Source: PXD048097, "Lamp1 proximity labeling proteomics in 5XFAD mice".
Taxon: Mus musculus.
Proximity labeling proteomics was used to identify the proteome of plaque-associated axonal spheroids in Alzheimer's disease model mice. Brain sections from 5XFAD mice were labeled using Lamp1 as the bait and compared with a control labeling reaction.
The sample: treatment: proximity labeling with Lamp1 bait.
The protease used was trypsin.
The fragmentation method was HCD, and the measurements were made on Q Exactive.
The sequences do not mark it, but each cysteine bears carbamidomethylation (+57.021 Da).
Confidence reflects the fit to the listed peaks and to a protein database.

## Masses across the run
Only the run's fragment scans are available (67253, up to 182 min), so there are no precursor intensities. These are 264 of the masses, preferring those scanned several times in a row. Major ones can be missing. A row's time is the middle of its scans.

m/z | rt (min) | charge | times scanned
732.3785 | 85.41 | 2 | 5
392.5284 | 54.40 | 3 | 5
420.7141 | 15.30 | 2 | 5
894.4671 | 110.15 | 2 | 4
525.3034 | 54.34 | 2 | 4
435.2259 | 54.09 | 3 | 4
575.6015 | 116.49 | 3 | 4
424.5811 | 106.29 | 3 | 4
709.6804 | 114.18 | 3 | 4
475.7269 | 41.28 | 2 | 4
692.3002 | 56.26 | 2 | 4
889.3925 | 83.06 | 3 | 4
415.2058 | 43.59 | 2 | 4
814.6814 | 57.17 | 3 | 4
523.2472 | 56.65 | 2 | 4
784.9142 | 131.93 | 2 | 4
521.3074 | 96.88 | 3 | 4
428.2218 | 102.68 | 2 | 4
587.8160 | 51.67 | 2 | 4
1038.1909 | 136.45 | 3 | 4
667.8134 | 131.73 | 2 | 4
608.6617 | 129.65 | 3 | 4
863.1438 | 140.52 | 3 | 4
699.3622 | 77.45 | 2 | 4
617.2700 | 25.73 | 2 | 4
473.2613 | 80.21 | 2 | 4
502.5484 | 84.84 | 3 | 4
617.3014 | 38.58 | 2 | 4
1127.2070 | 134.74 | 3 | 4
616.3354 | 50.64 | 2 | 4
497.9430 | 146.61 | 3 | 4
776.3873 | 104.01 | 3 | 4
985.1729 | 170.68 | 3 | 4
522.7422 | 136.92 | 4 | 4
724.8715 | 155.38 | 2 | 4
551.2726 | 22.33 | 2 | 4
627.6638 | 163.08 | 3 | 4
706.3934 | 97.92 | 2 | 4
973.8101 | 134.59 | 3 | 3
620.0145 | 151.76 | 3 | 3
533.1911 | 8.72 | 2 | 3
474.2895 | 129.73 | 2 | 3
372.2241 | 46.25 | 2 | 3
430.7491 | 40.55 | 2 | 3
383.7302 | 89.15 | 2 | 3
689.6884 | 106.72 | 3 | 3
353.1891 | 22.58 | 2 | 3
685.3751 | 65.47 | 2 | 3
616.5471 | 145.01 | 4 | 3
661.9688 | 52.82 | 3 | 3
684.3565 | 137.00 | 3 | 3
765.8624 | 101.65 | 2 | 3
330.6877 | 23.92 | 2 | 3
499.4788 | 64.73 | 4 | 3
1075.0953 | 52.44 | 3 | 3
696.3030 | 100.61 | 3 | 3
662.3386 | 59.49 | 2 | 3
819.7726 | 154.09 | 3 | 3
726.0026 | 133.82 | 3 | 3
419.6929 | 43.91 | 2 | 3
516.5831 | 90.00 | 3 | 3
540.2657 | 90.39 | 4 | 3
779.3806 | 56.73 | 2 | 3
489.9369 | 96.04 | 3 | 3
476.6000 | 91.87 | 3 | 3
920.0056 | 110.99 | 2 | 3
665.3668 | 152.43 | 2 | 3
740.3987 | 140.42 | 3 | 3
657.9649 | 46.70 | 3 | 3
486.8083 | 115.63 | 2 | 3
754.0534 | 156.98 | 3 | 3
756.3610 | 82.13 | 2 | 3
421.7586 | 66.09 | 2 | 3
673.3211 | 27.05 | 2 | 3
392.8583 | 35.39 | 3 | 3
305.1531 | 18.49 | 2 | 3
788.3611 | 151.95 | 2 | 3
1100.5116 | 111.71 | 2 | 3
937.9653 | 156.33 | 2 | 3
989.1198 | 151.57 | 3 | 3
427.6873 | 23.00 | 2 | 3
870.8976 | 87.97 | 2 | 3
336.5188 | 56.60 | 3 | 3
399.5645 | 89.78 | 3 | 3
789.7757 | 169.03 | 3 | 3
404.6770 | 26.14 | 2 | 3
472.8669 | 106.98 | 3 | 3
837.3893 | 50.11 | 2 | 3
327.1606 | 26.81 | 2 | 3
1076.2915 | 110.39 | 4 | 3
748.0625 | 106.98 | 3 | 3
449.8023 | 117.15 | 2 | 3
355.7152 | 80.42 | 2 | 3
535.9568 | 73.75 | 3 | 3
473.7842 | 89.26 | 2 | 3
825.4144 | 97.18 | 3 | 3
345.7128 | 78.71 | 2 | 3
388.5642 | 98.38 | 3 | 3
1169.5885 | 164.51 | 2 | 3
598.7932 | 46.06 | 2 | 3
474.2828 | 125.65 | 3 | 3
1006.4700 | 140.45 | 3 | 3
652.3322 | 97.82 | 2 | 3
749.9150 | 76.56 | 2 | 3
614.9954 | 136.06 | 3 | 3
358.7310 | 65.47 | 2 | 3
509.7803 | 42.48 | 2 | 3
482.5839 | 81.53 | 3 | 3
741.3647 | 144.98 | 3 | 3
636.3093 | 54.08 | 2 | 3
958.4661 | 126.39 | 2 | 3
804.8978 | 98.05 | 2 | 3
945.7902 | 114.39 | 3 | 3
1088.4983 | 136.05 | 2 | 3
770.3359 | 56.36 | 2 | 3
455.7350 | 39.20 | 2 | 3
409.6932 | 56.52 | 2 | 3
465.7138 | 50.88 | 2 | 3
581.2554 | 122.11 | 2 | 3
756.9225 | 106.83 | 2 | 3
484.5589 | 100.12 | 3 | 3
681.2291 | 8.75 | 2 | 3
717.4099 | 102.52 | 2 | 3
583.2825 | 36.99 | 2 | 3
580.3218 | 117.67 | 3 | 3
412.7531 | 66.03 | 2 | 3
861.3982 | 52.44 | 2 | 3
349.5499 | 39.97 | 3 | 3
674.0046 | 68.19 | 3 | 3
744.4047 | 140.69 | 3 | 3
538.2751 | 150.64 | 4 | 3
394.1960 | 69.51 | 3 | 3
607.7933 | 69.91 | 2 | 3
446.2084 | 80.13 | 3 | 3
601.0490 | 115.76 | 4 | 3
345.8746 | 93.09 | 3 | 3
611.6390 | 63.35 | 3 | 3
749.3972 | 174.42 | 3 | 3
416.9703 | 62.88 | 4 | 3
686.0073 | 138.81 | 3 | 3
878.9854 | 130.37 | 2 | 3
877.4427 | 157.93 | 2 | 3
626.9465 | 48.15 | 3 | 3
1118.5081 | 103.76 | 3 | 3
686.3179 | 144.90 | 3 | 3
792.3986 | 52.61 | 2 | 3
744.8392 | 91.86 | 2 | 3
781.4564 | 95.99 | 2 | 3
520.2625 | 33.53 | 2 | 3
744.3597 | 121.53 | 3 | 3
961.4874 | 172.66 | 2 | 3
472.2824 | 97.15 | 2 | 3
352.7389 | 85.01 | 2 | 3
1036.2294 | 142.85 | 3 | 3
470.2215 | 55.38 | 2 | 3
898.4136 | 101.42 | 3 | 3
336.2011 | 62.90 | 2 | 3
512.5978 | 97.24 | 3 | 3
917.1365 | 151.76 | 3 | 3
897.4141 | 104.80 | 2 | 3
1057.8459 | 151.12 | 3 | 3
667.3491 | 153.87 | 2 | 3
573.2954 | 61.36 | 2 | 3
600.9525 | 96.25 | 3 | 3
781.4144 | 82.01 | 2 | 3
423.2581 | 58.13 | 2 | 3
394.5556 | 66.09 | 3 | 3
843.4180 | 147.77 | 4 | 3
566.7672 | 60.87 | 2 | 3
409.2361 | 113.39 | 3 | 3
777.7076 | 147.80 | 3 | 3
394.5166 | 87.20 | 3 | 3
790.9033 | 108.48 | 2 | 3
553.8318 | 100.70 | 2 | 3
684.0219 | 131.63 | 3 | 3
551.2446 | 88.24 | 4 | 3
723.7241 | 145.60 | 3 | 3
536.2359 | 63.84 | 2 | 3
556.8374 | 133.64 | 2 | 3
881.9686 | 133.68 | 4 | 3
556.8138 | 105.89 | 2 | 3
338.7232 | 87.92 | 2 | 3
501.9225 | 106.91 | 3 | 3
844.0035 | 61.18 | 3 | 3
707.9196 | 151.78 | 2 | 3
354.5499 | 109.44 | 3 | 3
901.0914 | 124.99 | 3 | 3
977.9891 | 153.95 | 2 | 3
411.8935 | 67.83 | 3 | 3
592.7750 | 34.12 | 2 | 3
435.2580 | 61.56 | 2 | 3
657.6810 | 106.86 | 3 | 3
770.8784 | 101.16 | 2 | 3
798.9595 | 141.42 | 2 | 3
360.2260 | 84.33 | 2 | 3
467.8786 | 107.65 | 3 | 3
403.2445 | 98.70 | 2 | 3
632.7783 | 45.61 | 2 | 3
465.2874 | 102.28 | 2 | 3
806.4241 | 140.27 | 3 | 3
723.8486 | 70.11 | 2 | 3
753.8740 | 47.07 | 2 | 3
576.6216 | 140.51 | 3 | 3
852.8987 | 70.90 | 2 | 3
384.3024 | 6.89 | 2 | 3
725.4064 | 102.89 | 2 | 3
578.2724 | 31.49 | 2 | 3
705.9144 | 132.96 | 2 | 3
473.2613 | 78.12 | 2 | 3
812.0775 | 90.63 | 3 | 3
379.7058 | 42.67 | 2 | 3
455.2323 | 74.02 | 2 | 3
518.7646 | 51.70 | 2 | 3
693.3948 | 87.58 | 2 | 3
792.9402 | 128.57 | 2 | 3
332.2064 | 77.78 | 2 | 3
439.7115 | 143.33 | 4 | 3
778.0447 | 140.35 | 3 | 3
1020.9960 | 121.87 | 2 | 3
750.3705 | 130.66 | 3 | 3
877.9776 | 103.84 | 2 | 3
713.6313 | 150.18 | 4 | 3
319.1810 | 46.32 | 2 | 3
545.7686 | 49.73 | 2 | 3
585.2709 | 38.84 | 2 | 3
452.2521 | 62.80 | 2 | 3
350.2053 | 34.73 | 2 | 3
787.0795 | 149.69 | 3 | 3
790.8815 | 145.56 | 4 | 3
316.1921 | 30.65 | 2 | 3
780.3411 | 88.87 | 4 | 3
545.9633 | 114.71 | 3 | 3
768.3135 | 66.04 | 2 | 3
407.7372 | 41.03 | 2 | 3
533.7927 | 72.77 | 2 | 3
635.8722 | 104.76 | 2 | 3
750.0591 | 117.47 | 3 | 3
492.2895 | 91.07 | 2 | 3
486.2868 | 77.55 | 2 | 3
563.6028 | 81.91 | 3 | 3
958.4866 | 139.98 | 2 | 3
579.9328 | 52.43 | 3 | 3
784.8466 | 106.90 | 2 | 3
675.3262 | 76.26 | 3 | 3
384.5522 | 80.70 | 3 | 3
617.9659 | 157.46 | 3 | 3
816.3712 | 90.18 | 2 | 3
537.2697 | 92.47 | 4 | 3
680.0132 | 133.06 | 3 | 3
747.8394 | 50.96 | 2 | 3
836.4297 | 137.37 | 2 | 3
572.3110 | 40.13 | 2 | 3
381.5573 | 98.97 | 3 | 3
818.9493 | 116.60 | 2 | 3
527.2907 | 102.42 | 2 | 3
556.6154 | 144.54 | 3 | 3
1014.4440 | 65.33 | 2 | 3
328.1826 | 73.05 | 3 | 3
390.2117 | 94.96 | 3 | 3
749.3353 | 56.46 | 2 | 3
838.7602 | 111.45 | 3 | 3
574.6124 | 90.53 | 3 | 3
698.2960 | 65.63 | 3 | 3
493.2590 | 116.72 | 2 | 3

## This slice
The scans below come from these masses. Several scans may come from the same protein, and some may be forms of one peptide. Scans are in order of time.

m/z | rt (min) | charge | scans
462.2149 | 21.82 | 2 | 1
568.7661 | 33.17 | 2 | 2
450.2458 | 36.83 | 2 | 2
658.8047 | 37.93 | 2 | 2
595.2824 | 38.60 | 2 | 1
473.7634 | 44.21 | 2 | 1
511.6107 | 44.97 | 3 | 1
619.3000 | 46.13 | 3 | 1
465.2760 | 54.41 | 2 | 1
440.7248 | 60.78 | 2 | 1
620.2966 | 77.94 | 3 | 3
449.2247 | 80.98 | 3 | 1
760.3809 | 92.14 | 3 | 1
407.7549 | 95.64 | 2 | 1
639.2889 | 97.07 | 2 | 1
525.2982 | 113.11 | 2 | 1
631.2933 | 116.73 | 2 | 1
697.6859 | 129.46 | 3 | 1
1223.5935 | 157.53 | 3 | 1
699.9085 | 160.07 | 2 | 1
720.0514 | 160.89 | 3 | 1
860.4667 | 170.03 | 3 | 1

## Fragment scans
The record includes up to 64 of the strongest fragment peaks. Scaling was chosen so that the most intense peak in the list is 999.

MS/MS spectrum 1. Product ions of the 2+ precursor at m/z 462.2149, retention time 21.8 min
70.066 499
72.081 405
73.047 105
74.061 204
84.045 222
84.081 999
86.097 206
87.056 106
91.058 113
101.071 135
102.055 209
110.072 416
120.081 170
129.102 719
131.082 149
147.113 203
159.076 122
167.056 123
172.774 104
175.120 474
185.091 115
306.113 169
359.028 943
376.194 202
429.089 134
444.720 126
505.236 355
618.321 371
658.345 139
Assignments:
- y1, 175.12
- y3, 376.19
- y4, 505.24
- y5, 618.32
- b2, 159.08
- b3, 306.11
- a1, 74.06
- a2, 131.08
- imm(E-H2O), 84.05
- imm(L/I), 86.10
- imm(N), 87.06
- imm(E), 102.06
Candidate peptides:
#1 TGM[Oxidation]IESNR [near certain]
Source protein: Disks large homolog 3 (Dlg3, P70175)

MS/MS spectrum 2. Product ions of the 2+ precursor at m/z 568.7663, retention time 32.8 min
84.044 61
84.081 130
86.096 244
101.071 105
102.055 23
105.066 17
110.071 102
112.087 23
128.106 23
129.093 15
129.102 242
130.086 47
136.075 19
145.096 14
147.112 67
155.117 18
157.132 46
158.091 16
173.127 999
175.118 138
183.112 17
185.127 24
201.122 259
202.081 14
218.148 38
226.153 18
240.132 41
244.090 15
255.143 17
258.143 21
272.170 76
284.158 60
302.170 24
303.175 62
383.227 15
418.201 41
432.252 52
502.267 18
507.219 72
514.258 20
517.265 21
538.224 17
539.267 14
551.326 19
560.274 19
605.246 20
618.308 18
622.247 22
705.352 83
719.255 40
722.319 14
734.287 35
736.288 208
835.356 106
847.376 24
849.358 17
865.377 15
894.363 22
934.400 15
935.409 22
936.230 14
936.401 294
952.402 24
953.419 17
Assignments:
- y1, 147.11
- y2, 218.15
- y4, 507.22
- y5, 622.25
- y6, 736.29
- y7, 835.36
- y8, 936.40
- b2, 201.12
- b3, 302.17
- y1-H2O, 129.10
- y1-NH3, 130.09
- y6-NH3, 719.26
- b2-H2O, 183.11
- b3-H2O, 284.16
- b4-H2O, 383.23
- a2, 173.13
- imm(E-H2O), 84.04
- imm(K-NH3), 84.08
- imm(E), 102.06
Candidate peptides:
#1 TVTVNDCEAK [near certain]
Source protein: Sodium- and chloride-dependent GABA transporter 3 (Slc6a11, P31650)

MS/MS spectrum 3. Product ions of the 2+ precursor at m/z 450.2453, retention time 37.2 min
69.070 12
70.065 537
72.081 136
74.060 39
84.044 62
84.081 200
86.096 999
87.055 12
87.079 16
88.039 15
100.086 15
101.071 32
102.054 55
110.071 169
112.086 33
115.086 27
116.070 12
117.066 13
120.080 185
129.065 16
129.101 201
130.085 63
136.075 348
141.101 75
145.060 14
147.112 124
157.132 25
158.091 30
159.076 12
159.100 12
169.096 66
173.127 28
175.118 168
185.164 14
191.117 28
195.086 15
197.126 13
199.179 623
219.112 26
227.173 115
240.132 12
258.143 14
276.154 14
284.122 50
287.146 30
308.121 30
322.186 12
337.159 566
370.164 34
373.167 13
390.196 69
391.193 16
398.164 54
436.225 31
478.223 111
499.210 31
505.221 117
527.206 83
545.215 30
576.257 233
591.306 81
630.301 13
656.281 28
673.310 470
Assignments:
- y1, 147.11
- y2, 276.15
- y3, 390.20
- y4, 505.22
- y5, 576.26
- y6, 673.31
- y6++, 337.16
- b2, 227.17
- y1-H2O, 129.10
- y1-NH3, 130.09
- y2-H2O, 258.14
- y3-NH3, 373.17
- y6-NH3, 656.28
- a2, 199.18
- int PA-CO, 141.10
- int PA, 169.10
- int PAD, 284.12
- int PADN, 398.16
- int PADNE, 527.21
- imm(P), 70.07
- imm(E-H2O), 84.04
- imm(K-NH3), 84.08
- imm(L/I), 86.10
- imm(N), 87.06
- imm(D), 88.04
- imm(E), 102.05
Candidate peptides:
#1 LIPADNEK [near certain]
Source protein: Dihydrolipoyllysine-residue acetyltransferase component of pyruvate dehydrogenase complex, mitochondrial (Dlat, Q8BMF4)

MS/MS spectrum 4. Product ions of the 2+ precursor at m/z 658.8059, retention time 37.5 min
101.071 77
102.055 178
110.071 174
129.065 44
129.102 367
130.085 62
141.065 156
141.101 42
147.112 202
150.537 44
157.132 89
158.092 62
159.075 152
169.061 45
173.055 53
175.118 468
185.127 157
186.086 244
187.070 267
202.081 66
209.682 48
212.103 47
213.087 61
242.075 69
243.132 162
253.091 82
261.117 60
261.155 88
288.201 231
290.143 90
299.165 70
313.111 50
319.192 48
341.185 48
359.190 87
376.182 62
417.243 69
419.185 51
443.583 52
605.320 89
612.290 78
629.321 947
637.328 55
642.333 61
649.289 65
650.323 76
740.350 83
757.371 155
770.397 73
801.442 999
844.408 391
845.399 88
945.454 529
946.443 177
Assignments:
- y1, 175.12
- y2, 290.14
- y3, 419.19
- y5, 629.32
- y6, 757.37
- y7, 844.41
- y8, 945.45
- b2, 187.07
- y1-NH3, 158.09
- y5-NH3, 612.29
- y6-NH3, 740.35
- b2-H2O, 169.06
- a2, 159.08
- int GQ, 186.09
- int LE, 243.13
- imm(Q), 101.07
- imm(E), 102.06
Candidate peptides:
#1 GEGQTSQPLEDR [near certain]
Source protein: Pleckstrin homology domain-containing family M member 2 (Plekhm2, Z4YJW6)

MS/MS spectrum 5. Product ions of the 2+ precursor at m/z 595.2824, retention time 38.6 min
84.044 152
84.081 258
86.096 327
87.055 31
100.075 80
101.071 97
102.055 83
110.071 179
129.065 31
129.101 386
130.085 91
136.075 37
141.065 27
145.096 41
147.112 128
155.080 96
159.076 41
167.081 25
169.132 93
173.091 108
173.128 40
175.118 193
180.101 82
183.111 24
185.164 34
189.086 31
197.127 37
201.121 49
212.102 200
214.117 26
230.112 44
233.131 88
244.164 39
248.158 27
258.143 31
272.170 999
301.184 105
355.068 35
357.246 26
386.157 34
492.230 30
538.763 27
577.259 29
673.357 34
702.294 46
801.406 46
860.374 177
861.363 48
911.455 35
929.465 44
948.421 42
Assignments: no ion series assigned
Candidate peptides: none found

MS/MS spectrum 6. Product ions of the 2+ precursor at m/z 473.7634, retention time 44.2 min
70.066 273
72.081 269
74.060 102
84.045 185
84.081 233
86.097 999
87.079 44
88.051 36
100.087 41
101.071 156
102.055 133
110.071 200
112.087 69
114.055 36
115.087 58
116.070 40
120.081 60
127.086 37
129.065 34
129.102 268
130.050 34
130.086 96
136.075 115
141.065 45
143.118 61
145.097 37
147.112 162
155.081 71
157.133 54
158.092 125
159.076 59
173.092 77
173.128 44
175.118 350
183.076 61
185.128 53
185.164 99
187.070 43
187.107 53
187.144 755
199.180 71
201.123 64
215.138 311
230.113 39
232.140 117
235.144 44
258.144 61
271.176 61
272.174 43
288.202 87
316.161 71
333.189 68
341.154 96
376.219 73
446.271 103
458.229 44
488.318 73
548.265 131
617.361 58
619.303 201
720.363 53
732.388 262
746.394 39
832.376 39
Assignments:
- y1, 147.11
- y3, 376.22
- y5, 548.27
- y6, 619.30
- y7, 732.39
- b2, 215.14
- y1-H2O, 129.10
- y1-NH3, 130.09
- y2-NH3, 258.14
- a1, 74.06
- a2, 187.14
- int AG, 129.07
- int LA-CO, 157.13
- int LA, 185.13
- int TQ, 230.11
- imm(Q-NH3), 84.05
- imm(K-NH3), 84.08
- imm(L/I), 86.10
- imm(Q), 101.07
Candidate peptides:
#1 TLLAGDTQK [near certain]
Source protein: Microtubule-actin cross-linking factor 1, isoforms 1/2/3/4 (Macf1, Q9QXZ0)

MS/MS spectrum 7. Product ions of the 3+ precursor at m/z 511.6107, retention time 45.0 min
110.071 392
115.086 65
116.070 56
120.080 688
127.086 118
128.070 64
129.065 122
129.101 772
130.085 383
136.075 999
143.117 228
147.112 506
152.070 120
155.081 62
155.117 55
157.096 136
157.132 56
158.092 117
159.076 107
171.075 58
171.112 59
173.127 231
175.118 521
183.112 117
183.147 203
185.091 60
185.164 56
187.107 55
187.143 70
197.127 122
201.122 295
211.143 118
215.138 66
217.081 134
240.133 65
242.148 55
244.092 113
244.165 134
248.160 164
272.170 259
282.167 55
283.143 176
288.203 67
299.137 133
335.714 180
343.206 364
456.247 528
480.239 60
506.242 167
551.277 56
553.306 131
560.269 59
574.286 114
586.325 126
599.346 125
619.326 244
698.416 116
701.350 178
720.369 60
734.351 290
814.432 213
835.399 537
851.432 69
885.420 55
Assignments:
- y1, 147.11
- y2, 248.16
- y4, 506.24
- y5, 619.33
- y6, 734.35
- y7, 835.40
- b2++, 129.10
- b6, 599.35
- b7, 698.42
- y1-NH3, 130.09
- y2-NH3++, 116.07
Candidate peptides:
#1 KKGPSTVTDLEETK [near certain]
Source protein: AP-2 complex subunit alpha-2 (Ap2a2, P17427)

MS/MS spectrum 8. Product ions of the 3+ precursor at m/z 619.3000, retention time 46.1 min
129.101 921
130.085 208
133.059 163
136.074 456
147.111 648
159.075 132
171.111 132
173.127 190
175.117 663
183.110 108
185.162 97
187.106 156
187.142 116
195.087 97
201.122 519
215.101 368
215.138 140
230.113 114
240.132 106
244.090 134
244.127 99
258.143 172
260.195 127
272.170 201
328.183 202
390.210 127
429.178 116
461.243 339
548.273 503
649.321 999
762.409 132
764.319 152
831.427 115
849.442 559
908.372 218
Assignments:
- y1, 175.12
- y3, 390.21
- y4, 461.24
- y5, 548.27
- y6, 649.32
- y7, 762.41
- y8, 849.44
- b7, 764.32
- b9, 908.37
- y8-H2O, 831.43
- int SGV, 244.13
Candidate peptides:
#1 KSQM[Oxidation]SADSGVSLTSASQR [near certain]
Source protein: MAP kinase-activating death domain protein (Madd, Q80U28)

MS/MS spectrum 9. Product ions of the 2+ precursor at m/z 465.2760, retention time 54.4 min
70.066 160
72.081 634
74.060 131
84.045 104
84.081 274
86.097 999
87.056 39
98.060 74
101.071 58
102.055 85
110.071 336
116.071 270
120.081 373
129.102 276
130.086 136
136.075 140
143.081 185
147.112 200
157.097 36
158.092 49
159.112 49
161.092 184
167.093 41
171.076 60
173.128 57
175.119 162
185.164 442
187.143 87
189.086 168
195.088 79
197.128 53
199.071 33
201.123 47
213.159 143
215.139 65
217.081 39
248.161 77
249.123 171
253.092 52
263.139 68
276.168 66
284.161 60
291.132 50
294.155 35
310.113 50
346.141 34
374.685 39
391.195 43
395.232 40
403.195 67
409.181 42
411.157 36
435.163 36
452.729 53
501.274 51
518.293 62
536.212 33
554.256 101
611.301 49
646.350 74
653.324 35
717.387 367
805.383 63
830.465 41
Assignments:
- y1, 175.12
- y2, 276.17
- y4, 518.29
- y5, 646.35
- y6, 717.39
- y7, 830.47
- b2, 213.16
- y1-NH3, 158.09
- b4-NH3, 395.23
- a2, 185.16
- imm(V), 72.08
- imm(T), 74.06
- imm(E-H2O), 84.05
- imm(L/I), 86.10
- imm(Q), 101.07
- imm(E), 102.06
Candidate peptides:
#1 VIAQLETR [near certain]
Source protein: Microtubule-actin cross-linking factor 1, isoforms 1/2/3/4 (Macf1, Q9QXZ0)

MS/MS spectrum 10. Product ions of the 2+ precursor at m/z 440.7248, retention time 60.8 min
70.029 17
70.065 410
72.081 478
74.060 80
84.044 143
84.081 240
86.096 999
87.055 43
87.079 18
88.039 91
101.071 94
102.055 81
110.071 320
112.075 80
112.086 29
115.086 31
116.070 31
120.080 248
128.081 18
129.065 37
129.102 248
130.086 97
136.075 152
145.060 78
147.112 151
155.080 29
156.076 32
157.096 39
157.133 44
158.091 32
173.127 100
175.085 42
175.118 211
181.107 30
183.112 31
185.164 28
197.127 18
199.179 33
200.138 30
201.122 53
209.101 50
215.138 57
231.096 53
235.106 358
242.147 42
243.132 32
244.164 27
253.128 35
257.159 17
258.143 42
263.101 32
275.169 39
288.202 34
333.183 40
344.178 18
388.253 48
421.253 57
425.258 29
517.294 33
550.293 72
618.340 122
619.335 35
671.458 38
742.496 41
Assignments:
- y1, 147.11
- y2, 275.17
- y3, 388.25
- y4, 517.29
- y5, 618.34
- b2, 263.10
- y1-H2O, 129.10
- y1-NH3, 130.09
- y2-H2O, 257.16
- y2-NH3, 258.14
- a1, 88.04
- a2, 235.11
- int TEL, 344.18
- imm(T), 74.06
- imm(E-H2O), 84.04
- imm(K-NH3), 84.08
- imm(L/I), 86.10
- imm(Q), 101.07
- imm(E), 102.06
- imm(F), 120.08
Candidate peptides:
#1 DFTELQK [very likely]
Source protein: Microtubule-actin cross-linking factor 1, isoforms 1/2/3/4 (Macf1, Q9QXZ0)

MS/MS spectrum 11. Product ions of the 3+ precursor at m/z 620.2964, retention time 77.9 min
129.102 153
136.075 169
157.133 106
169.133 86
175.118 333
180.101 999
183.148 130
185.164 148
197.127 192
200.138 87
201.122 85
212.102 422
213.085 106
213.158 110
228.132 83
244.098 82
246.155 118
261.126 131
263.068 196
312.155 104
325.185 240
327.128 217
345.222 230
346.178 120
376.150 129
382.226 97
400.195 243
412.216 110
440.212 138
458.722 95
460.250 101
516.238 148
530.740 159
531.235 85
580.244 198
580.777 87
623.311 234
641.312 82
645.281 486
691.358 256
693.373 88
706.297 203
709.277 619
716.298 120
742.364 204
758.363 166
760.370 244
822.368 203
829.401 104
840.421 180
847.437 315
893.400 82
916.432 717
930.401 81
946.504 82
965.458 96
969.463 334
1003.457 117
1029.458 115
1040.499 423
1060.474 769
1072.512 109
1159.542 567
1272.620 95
Assignments:
- y1, 175.12
- y2, 246.16
- y3, 345.22
- y4, 460.25
- y5, 623.31
- y6, 760.37
- y8, 1003.46
- y9, 1060.47
- y9++, 530.74
- y10, 1159.54
- y11, 1272.62
- y13++, 742.36
- b2, 261.13
- b3, 376.15
- b2-CH4SO, 197.13
- b3-CH4SO, 312.16
- int PNI, 325.19
- int DPN, 327.13
- int DPNI, 440.21
- imm(Y), 136.08
Candidate peptides:
#1 IM[Oxidation]DPNIVGNEHYDVAR [near certain]
Source protein: ATP synthase F(1) complex catalytic subunit beta, mitochondrial (Atp5f1b, P56480)

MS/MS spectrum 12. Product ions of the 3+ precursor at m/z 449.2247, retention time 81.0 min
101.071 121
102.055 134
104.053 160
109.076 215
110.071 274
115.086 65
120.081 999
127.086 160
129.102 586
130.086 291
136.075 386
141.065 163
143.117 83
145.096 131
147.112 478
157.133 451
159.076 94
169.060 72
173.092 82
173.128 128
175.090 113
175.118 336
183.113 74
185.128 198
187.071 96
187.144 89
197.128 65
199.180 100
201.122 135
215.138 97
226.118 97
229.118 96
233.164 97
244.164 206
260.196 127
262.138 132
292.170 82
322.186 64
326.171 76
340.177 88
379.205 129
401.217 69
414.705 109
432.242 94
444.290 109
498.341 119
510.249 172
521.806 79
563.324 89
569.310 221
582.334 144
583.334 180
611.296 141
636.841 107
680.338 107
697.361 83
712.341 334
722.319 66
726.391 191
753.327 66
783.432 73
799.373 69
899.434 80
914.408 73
Assignments:
- y1, 147.11
- y2, 262.14
- y4, 432.24
- y5, 569.31
- y6, 697.36
- y7++, 414.71
- y8, 899.43
- b2, 187.07
- b8, 914.41
- y1-H2O, 129.10
- y1-NH3, 130.09
- y6-NH3, 680.34
- y6-H2O++, 340.18
- b2-H2O, 169.06
- a1, 102.06
- a2, 159.08
- imm(Q), 101.07
- imm(M), 104.05
- imm(H), 110.07
- imm(F), 120.08
Candidate peptides:
#1 EGFLAMQHAVDK [near certain]
Source protein: Phospholipid-transporting ATPase ABCA3 (Abca3, Q8R420)
Probably co-isolated: ALTTMGFR (2+), giving y1 175.12, b2 185.13, y2 322.19, y3 379.21, y4 510.25, y5 611.30, y6 712.34

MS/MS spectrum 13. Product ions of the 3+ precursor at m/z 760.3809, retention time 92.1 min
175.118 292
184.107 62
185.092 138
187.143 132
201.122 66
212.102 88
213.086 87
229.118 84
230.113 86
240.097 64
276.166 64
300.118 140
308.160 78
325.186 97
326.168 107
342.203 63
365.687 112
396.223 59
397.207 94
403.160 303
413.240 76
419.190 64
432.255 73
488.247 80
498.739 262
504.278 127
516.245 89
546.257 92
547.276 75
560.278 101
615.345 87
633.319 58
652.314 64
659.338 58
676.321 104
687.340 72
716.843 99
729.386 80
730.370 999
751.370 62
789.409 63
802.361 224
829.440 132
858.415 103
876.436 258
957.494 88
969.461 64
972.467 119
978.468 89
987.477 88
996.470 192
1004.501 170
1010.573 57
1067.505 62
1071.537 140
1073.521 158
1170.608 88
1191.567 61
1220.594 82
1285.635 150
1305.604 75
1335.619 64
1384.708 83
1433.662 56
Assignments:
- y1, 175.12
- y4, 504.28
- y5, 633.32
- y6, 730.37
- y6++, 365.69
- y7, 829.44
- y8, 957.49
- y9, 1071.54
- y10, 1170.61
- y11, 1285.64
- y12, 1384.71
- b2, 230.11
- y5-H2O++, 308.16
- b2-H2O, 212.10
- b2-NH3, 213.09
- b3-H2O, 325.19
- b3-NH3, 326.17
- b4-H2O, 396.22
- b4-NH3, 397.21
- b11-H2O++, 546.26
- b12-NH3, 1191.57
- b13-NH3, 1305.60
- b14-NH3, 1433.66
- b14-H2O++, 716.84
- int LD-CO, 201.12
- int LD, 229.12
Candidate peptides:
#1 QTLAATDGHVDVNQVPETLDR [near certain]
Source protein: Microtubule-actin cross-linking factor 1, isoforms 1/2/3/4 (Macf1, Q9QXZ0)
Probably co-isolated: SPDFTNENPLETR (2+), giving b2 185.09, y2 276.17, b3 300.12, y5 615.35, y6 729.39, y8 972.47, y9 1073.52, y10 1220.59, y11 1335.62

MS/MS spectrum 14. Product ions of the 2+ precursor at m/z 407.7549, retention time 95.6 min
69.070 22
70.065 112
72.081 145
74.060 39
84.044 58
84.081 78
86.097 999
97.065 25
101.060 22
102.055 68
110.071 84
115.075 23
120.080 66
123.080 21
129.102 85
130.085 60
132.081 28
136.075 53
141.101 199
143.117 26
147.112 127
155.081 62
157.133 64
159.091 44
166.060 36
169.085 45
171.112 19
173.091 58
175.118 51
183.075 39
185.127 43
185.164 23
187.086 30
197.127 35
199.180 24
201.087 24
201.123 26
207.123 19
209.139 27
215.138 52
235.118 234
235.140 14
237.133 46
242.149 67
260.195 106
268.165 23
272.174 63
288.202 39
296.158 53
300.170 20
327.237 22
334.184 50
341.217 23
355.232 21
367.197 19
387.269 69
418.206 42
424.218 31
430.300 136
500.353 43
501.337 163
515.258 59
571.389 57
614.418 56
Assignments:
- y1, 147.11
- y2, 260.20
- y4, 430.30
- y5, 501.34
- y6, 614.42
- b2, 201.09
- y1-H2O, 129.10
- y1-NH3, 130.09
- b2-H2O, 183.08
- b3-H2O, 296.16
- b4-H2O, 367.20
- b5-H2O, 424.22
- a1, 102.06
- a2, 173.09
- int GL-CO, 143.12
- int AL-CO, 157.13
- int GL, 171.11
- int AL, 185.13
- int LAG, 242.15
- int LAGL, 355.23
- imm(E-H2O), 84.04
- imm(K-NH3), 84.08
- imm(L/I), 86.10
Candidate peptides:
#1 EALAGLLK [near certain]
Source protein: Microtubule-actin cross-linking factor 1, isoforms 1/2/3/4 (Macf1, Q9QXZ0)

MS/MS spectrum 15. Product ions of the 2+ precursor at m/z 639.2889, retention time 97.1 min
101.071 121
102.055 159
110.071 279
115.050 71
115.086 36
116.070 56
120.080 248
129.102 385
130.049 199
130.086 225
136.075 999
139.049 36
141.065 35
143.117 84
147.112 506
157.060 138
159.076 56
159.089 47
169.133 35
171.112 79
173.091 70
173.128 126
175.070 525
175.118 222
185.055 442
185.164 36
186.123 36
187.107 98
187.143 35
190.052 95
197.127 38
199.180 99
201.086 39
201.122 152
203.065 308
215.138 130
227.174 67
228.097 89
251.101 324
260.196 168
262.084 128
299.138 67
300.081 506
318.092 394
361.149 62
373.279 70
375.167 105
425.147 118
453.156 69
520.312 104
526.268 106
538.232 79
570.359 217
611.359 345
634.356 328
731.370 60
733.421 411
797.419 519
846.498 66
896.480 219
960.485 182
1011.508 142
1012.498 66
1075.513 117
Assignments:
- y1, 147.11
- y2, 260.20
- y3, 373.28
- y4, 520.31
- y5, 634.36
- y6, 797.42
- y7, 960.49
- y8, 1075.51
- b2, 203.07
- b3, 318.09
- y1-H2O, 129.10
- y1-NH3, 130.09
- y5-CH4SO, 570.36
- y6-CH4SO, 733.42
- y7-CH4SO, 896.48
- y8-CH4SO, 1011.51
- b2-H2O, 185.06
- b3-H2O, 300.08
- a2, 175.07
- int LL-CO, 199.18
- int LL, 227.17
- int NM[Oxidation], 262.08
- int NM[Oxidation]L, 375.17
- int YNM[Oxidation], 425.15
- int YNM[Oxidation]L, 538.23
- imm(Y), 136.08
Candidate peptides:
#1 DSDYYNM[Oxidation]LLK [near certain]
Source protein: AP-2 complex subunit beta (Ap2b1, Q9DBG3)

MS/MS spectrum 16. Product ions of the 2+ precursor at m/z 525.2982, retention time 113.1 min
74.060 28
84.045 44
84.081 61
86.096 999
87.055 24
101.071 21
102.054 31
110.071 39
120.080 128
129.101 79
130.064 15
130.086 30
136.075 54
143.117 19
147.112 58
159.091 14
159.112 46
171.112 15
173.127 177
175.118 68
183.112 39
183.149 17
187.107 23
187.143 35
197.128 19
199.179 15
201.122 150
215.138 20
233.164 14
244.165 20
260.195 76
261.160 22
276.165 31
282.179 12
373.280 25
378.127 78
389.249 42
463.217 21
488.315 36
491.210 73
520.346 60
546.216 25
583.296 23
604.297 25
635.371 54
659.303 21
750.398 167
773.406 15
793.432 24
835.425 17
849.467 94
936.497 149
Assignments:
- y1, 147.11
- y2, 260.20
- y3, 373.28
- y4, 520.35
- y5, 635.37
- y6, 750.40
- y7, 849.47
- y8, 936.50
- b2, 201.12
- y1-H2O, 129.10
- y1-NH3, 130.09
- b2-H2O, 183.11
- b3-H2O, 282.18
- b6-H2O, 659.30
- a2, 173.13
- int SV-CO, 159.11
- int SV, 187.11
- int FI-CO, 233.16
- int FI, 261.16
- int N[Deamidated]DF, 378.13
- int N[Deamidated]DFI, 491.21
- imm(K-NH3), 84.08
- imm(L/I), 86.10
- imm(F), 120.08
Candidate peptides:
#1 ISVN[Deamidated]DFIIK [near certain]
Source protein: Dihydrolipoyllysine-residue acetyltransferase component of pyruvate dehydrogenase complex, mitochondrial (Dlat, Q8BMF4)

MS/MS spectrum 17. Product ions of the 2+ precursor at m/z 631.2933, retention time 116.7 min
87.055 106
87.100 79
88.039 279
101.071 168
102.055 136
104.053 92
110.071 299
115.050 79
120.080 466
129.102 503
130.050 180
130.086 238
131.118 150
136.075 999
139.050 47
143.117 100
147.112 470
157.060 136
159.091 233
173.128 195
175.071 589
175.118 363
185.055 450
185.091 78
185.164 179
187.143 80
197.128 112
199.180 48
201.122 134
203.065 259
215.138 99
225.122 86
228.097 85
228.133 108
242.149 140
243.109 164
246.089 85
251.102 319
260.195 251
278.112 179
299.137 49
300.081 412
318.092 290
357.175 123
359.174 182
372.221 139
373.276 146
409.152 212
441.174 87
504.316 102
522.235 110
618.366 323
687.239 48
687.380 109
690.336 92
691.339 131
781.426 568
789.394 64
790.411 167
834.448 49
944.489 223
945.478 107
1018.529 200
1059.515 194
Relative to scan 15, this peptide measures about 15.99 Da lighter. The peaks in common include scan 15's b2, b3, y1, y2 and y3. Shifted by that mass: that scan's y4 to 504.32, y5 to 618.37, y6 to 781.43, y7 to 944.49, y8 to 1059.52.
Assignments:
- y1, 147.11
- y2, 260.20
- y3, 373.28
- y4, 504.32
- y5, 618.37
- y6, 781.43
- y7, 944.49
- y8, 1059.52
- b2, 203.07
- b3, 318.09
- y1-H2O, 129.10
- y1-NH3, 130.09
- b2-H2O, 185.06
- b3-H2O, 300.08
- a1, 88.04
- a2, 175.07
- int NM, 246.09
- int YN, 278.11
- int NML, 359.17
- int YNM, 409.15
- int YYN, 441.17
- int YNML, 522.24
- imm(N), 87.06
- imm(M), 104.05
- imm(Y), 136.08
Candidate peptides:
#1 DSDYYNMLLK [near certain]
Source protein: AP-2 complex subunit beta (Ap2b1, Q9DBG3)

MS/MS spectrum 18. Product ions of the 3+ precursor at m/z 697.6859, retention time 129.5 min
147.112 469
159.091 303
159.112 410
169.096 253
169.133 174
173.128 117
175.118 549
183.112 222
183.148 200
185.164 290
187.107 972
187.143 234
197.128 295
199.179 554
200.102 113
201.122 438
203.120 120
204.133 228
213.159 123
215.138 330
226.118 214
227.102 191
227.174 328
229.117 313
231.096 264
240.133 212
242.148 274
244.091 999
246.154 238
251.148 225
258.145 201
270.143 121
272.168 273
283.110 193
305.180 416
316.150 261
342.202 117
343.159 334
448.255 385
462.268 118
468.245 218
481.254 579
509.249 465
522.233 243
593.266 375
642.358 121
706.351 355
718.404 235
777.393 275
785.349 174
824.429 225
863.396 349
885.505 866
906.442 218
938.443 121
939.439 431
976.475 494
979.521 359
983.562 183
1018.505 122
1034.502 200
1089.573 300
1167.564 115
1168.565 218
Assignments:
- y1, 147.11
- y4, 522.23
- y5, 593.27
- y6, 706.35
- y7, 777.39
- y8, 906.44
- y9, 1034.50
- b2, 244.09
- b3, 343.16
- y6-CH4SO, 642.36
- b12-NH3, 1168.57
- int VAS-H2O, 240.13
- int VAS, 258.15
Candidate peptides:
#1 DQVASLSSGVIQEALANNM[Oxidation]K [very likely]
Source protein: Microtubule-actin cross-linking factor 1, isoforms 1/2/3/4 (Macf1, Q9QXZ0)

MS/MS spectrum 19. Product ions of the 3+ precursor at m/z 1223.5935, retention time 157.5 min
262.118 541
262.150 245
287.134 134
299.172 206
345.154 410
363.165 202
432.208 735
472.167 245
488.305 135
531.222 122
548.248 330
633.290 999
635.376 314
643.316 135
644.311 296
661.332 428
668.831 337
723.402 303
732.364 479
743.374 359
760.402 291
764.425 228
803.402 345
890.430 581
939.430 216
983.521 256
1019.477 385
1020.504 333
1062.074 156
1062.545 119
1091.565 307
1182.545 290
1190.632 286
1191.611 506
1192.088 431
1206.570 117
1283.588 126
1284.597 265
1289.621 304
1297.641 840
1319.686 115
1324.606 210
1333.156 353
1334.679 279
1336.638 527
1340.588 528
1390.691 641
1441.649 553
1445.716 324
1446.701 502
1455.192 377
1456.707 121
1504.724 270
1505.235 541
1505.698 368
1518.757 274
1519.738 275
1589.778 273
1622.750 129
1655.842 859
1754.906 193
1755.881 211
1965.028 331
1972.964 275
Assignments:
- y4, 488.31
- y5, 635.38
- y6, 764.43
- y9, 1091.57
- y10, 1190.63
- y11, 1319.69
- y13, 1518.76
- y14, 1655.84
- y15, 1754.91
- y17, 1965.03
- y19++, 1062.07
- y22++, 1191.61
- y24++, 1297.64
- y25++, 1333.16
- y26++, 1390.69
- y27++, 1455.19
- y28++, 1504.72
- y30++, 1589.78
- b2, 262.12
- b3, 363.17
- b5, 548.25
- b6, 661.33
- b7, 760.40
- b25++, 1289.62
- y27-NH3++, 1446.70
- b3-H2O, 345.15
- b5-NH3, 531.22
- b6-H2O, 643.32
- b6-NH3, 644.31
- b7-NH3, 743.37
- int TQG, 287.13
- int QGL, 299.17
- int PDGSD, 472.17
- y28++ M+1, 1505.24
Candidate peptides:
#1 NFTQGLVEDAPDGSDASPLVHQAEVAQQEFLEVK [near certain]
Source protein: Microtubule-actin cross-linking factor 1, isoforms 1/2/3/4 (Macf1, Q9QXZ0)

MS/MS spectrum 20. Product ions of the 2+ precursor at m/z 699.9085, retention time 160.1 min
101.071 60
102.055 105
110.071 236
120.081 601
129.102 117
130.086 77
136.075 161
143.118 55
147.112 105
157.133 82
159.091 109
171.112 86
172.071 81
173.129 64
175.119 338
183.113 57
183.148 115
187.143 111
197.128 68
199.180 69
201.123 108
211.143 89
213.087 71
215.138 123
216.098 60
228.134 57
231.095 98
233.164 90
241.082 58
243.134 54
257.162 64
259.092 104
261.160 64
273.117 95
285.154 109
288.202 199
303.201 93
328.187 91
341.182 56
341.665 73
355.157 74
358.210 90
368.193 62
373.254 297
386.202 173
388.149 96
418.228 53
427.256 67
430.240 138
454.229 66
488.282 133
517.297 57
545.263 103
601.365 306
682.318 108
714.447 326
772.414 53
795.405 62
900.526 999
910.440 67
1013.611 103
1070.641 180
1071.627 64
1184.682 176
Assignments:
- y1, 175.12
- y2, 288.20
- y4, 488.28
- y5, 601.37
- y6, 714.45
- y7, 900.53
- y8, 1013.61
- y9, 1070.64
- y10, 1184.68
- b2, 215.14
- b4, 386.20
- b2-H2O, 197.13
- b4-H2O, 368.19
- a2, 187.14
- a4, 358.21
- int GI-CO, 143.12
- int GI, 171.11
- int NG, 172.07
- int TN, 216.10
- int EL, 243.13
- int TNG, 273.12
- int NGI, 285.15
- int ILAE, 427.26
- imm(E), 102.06
- imm(W), 159.09
Candidate peptides:
#1 LTNGIWILAELR [near certain]
Source protein: AP-2 complex subunit beta (Ap2b1, Q9DBG3)

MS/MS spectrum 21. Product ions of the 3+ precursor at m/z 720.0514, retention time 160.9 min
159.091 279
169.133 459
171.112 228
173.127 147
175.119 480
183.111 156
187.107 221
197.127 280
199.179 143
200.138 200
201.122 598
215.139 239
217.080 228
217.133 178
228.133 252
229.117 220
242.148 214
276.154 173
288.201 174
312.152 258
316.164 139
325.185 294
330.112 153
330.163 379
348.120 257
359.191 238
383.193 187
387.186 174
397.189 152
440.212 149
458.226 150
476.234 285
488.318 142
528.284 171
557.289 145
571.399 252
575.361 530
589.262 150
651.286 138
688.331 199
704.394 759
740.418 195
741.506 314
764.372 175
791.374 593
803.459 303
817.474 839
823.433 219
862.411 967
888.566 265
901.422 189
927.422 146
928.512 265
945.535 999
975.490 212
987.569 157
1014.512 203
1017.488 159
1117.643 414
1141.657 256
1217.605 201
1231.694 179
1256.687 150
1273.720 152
Assignments:
- y1, 175.12
- y2, 288.20
- y4, 488.32
- y6, 704.39
- y7, 817.47
- y8, 945.54
- y10, 1141.66
- y11, 1256.69
- b3, 348.12
- b5, 589.26
- b6, 688.33
- b9, 1017.49
- y8-NH3, 928.51
- b3-H2O, 330.11
- int PVQ, 325.19
- int SEL, 330.16
- int DPVQ, 440.21
- int SELQ, 458.23
Candidate peptides:
#1 MSELQVTLDPVQLESSLLR [near certain]
Source protein: Microtubule-actin cross-linking factor 1, isoforms 1/2/3/4 (Macf1, Q9QXZ0)

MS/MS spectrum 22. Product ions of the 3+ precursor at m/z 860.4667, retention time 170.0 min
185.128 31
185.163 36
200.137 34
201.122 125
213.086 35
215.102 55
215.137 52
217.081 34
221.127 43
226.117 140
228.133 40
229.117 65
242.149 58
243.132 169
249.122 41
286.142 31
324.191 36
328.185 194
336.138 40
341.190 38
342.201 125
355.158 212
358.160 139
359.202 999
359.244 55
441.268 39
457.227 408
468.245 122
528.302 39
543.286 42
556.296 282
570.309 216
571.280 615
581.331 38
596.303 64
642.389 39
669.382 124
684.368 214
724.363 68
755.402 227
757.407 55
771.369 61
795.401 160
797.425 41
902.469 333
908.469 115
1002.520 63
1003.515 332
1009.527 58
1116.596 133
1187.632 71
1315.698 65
Assignments:
- y3, 359.20
- y5, 571.28
- y5++, 286.14
- y6, 684.37
- y7, 755.40
- y8, 902.47
- y9, 1003.52
- y10, 1116.60
- y11, 1187.63
- y12, 1315.70
- b2, 215.10
- b3, 328.19
- b4, 457.23
- b5, 556.30
- b6, 669.38
- y3-H2O, 341.19
- a5, 528.30
- int AL, 185.13
- int DI-CO, 201.12
- int PD, 213.09
- int LT, 215.14
- int TF-CO, 221.13
- int PQ, 226.12
- int DI, 229.12
- int LQ, 242.15
- int IE, 243.13
- int TF, 249.12
- int IEV-H2O, 324.19
- int IEV, 342.20
- int PQE, 355.16
- int DIE, 358.16
- int LPQE, 468.25
- int PQELQ, 596.30
- int PQELQQ, 724.36
Candidate peptides:
#1 VDIEVLPQELQQALTFALPDPSR [very likely]
Source protein: MAP kinase-activating death domain protein (Madd, Q80U28)

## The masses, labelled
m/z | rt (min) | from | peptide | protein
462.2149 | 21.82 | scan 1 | TGM[Oxidation]IESNR | Dlg3
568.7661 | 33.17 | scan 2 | TVTVNDCEAK | Slc6a11
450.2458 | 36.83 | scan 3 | LIPADNEK | Dlat
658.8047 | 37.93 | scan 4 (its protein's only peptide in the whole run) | GEGQTSQPLEDR | Plekhm2 (rests on one peptide)
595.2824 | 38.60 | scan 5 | no label | -
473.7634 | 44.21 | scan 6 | TLLAGDTQK | Macf1
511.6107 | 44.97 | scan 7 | KKGPSTVTDLEETK | Ap2a2
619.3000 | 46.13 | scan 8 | KSQM[Oxidation]SADSGVSLTSASQR | Madd
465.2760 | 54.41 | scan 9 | VIAQLETR | Macf1
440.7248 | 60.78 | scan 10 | DFTELQK | Macf1
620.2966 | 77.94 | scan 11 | IM[Oxidation]DPNIVGNEHYDVAR | Atp5f1b
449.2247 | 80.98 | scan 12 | EGFLAMQHAVDK | Abca3
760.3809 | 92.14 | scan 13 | QTLAATDGHVDVNQVPETLDR | Macf1
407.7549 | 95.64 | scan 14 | EALAGLLK | Macf1
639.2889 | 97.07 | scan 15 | DSDYYNM[Oxidation]LLK | Ap2b1
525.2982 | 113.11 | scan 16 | ISVN[Deamidated]DFIIK | Dlat
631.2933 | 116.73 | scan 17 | DSDYYNMLLK | Ap2b1
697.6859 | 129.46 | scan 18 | DQVASLSSGVIQEALANNM[Oxidation]K | Macf1
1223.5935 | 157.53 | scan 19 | NFTQGLVEDAPDGSDASPLVHQAEVAQQEFLEVK | Macf1
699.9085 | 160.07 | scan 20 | LTNGIWILAELR | Ap2b1
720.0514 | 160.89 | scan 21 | MSELQVTLDPVQLESSLLR | Macf1
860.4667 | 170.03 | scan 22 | VDIEVLPQELQQALTFALPDPSR | Madd

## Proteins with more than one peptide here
- Scans 3 and 16: 2 peptides of Dihydrolipoyllysine-residue acetyltransferase component of pyruvate dehydrogenase complex, mitochondrial (Dlat, Q8BMF4). These scans cover residues 469-477 and 592-599 of its 642 residues.
- Scans 6, 9, 10, 13, 14, 18, 19 and 21: 8 peptides of Microtubule-actin cross-linking factor 1, isoforms 1/2/3/4 (Macf1, Q9QXZ0). These scans cover residues 1259-1266, 3749-3769, 4100-4119, 4269-4275, 4491-4498, 4890-4908, 5035-5068 and 6578-6586 of its 7354 residues.
- Scans 8 and 22: 2 peptides of MAP kinase-activating death domain protein (Madd, Q80U28). These scans cover residues 266-288 and 1155-1172 of its 1577 residues.
- Scans 15, 17 and 20: 2 peptides of AP-2 complex subunit beta (Ap2b1, Q9DBG3). These scans cover residues 273-282 and 893-904 of its 937 residues.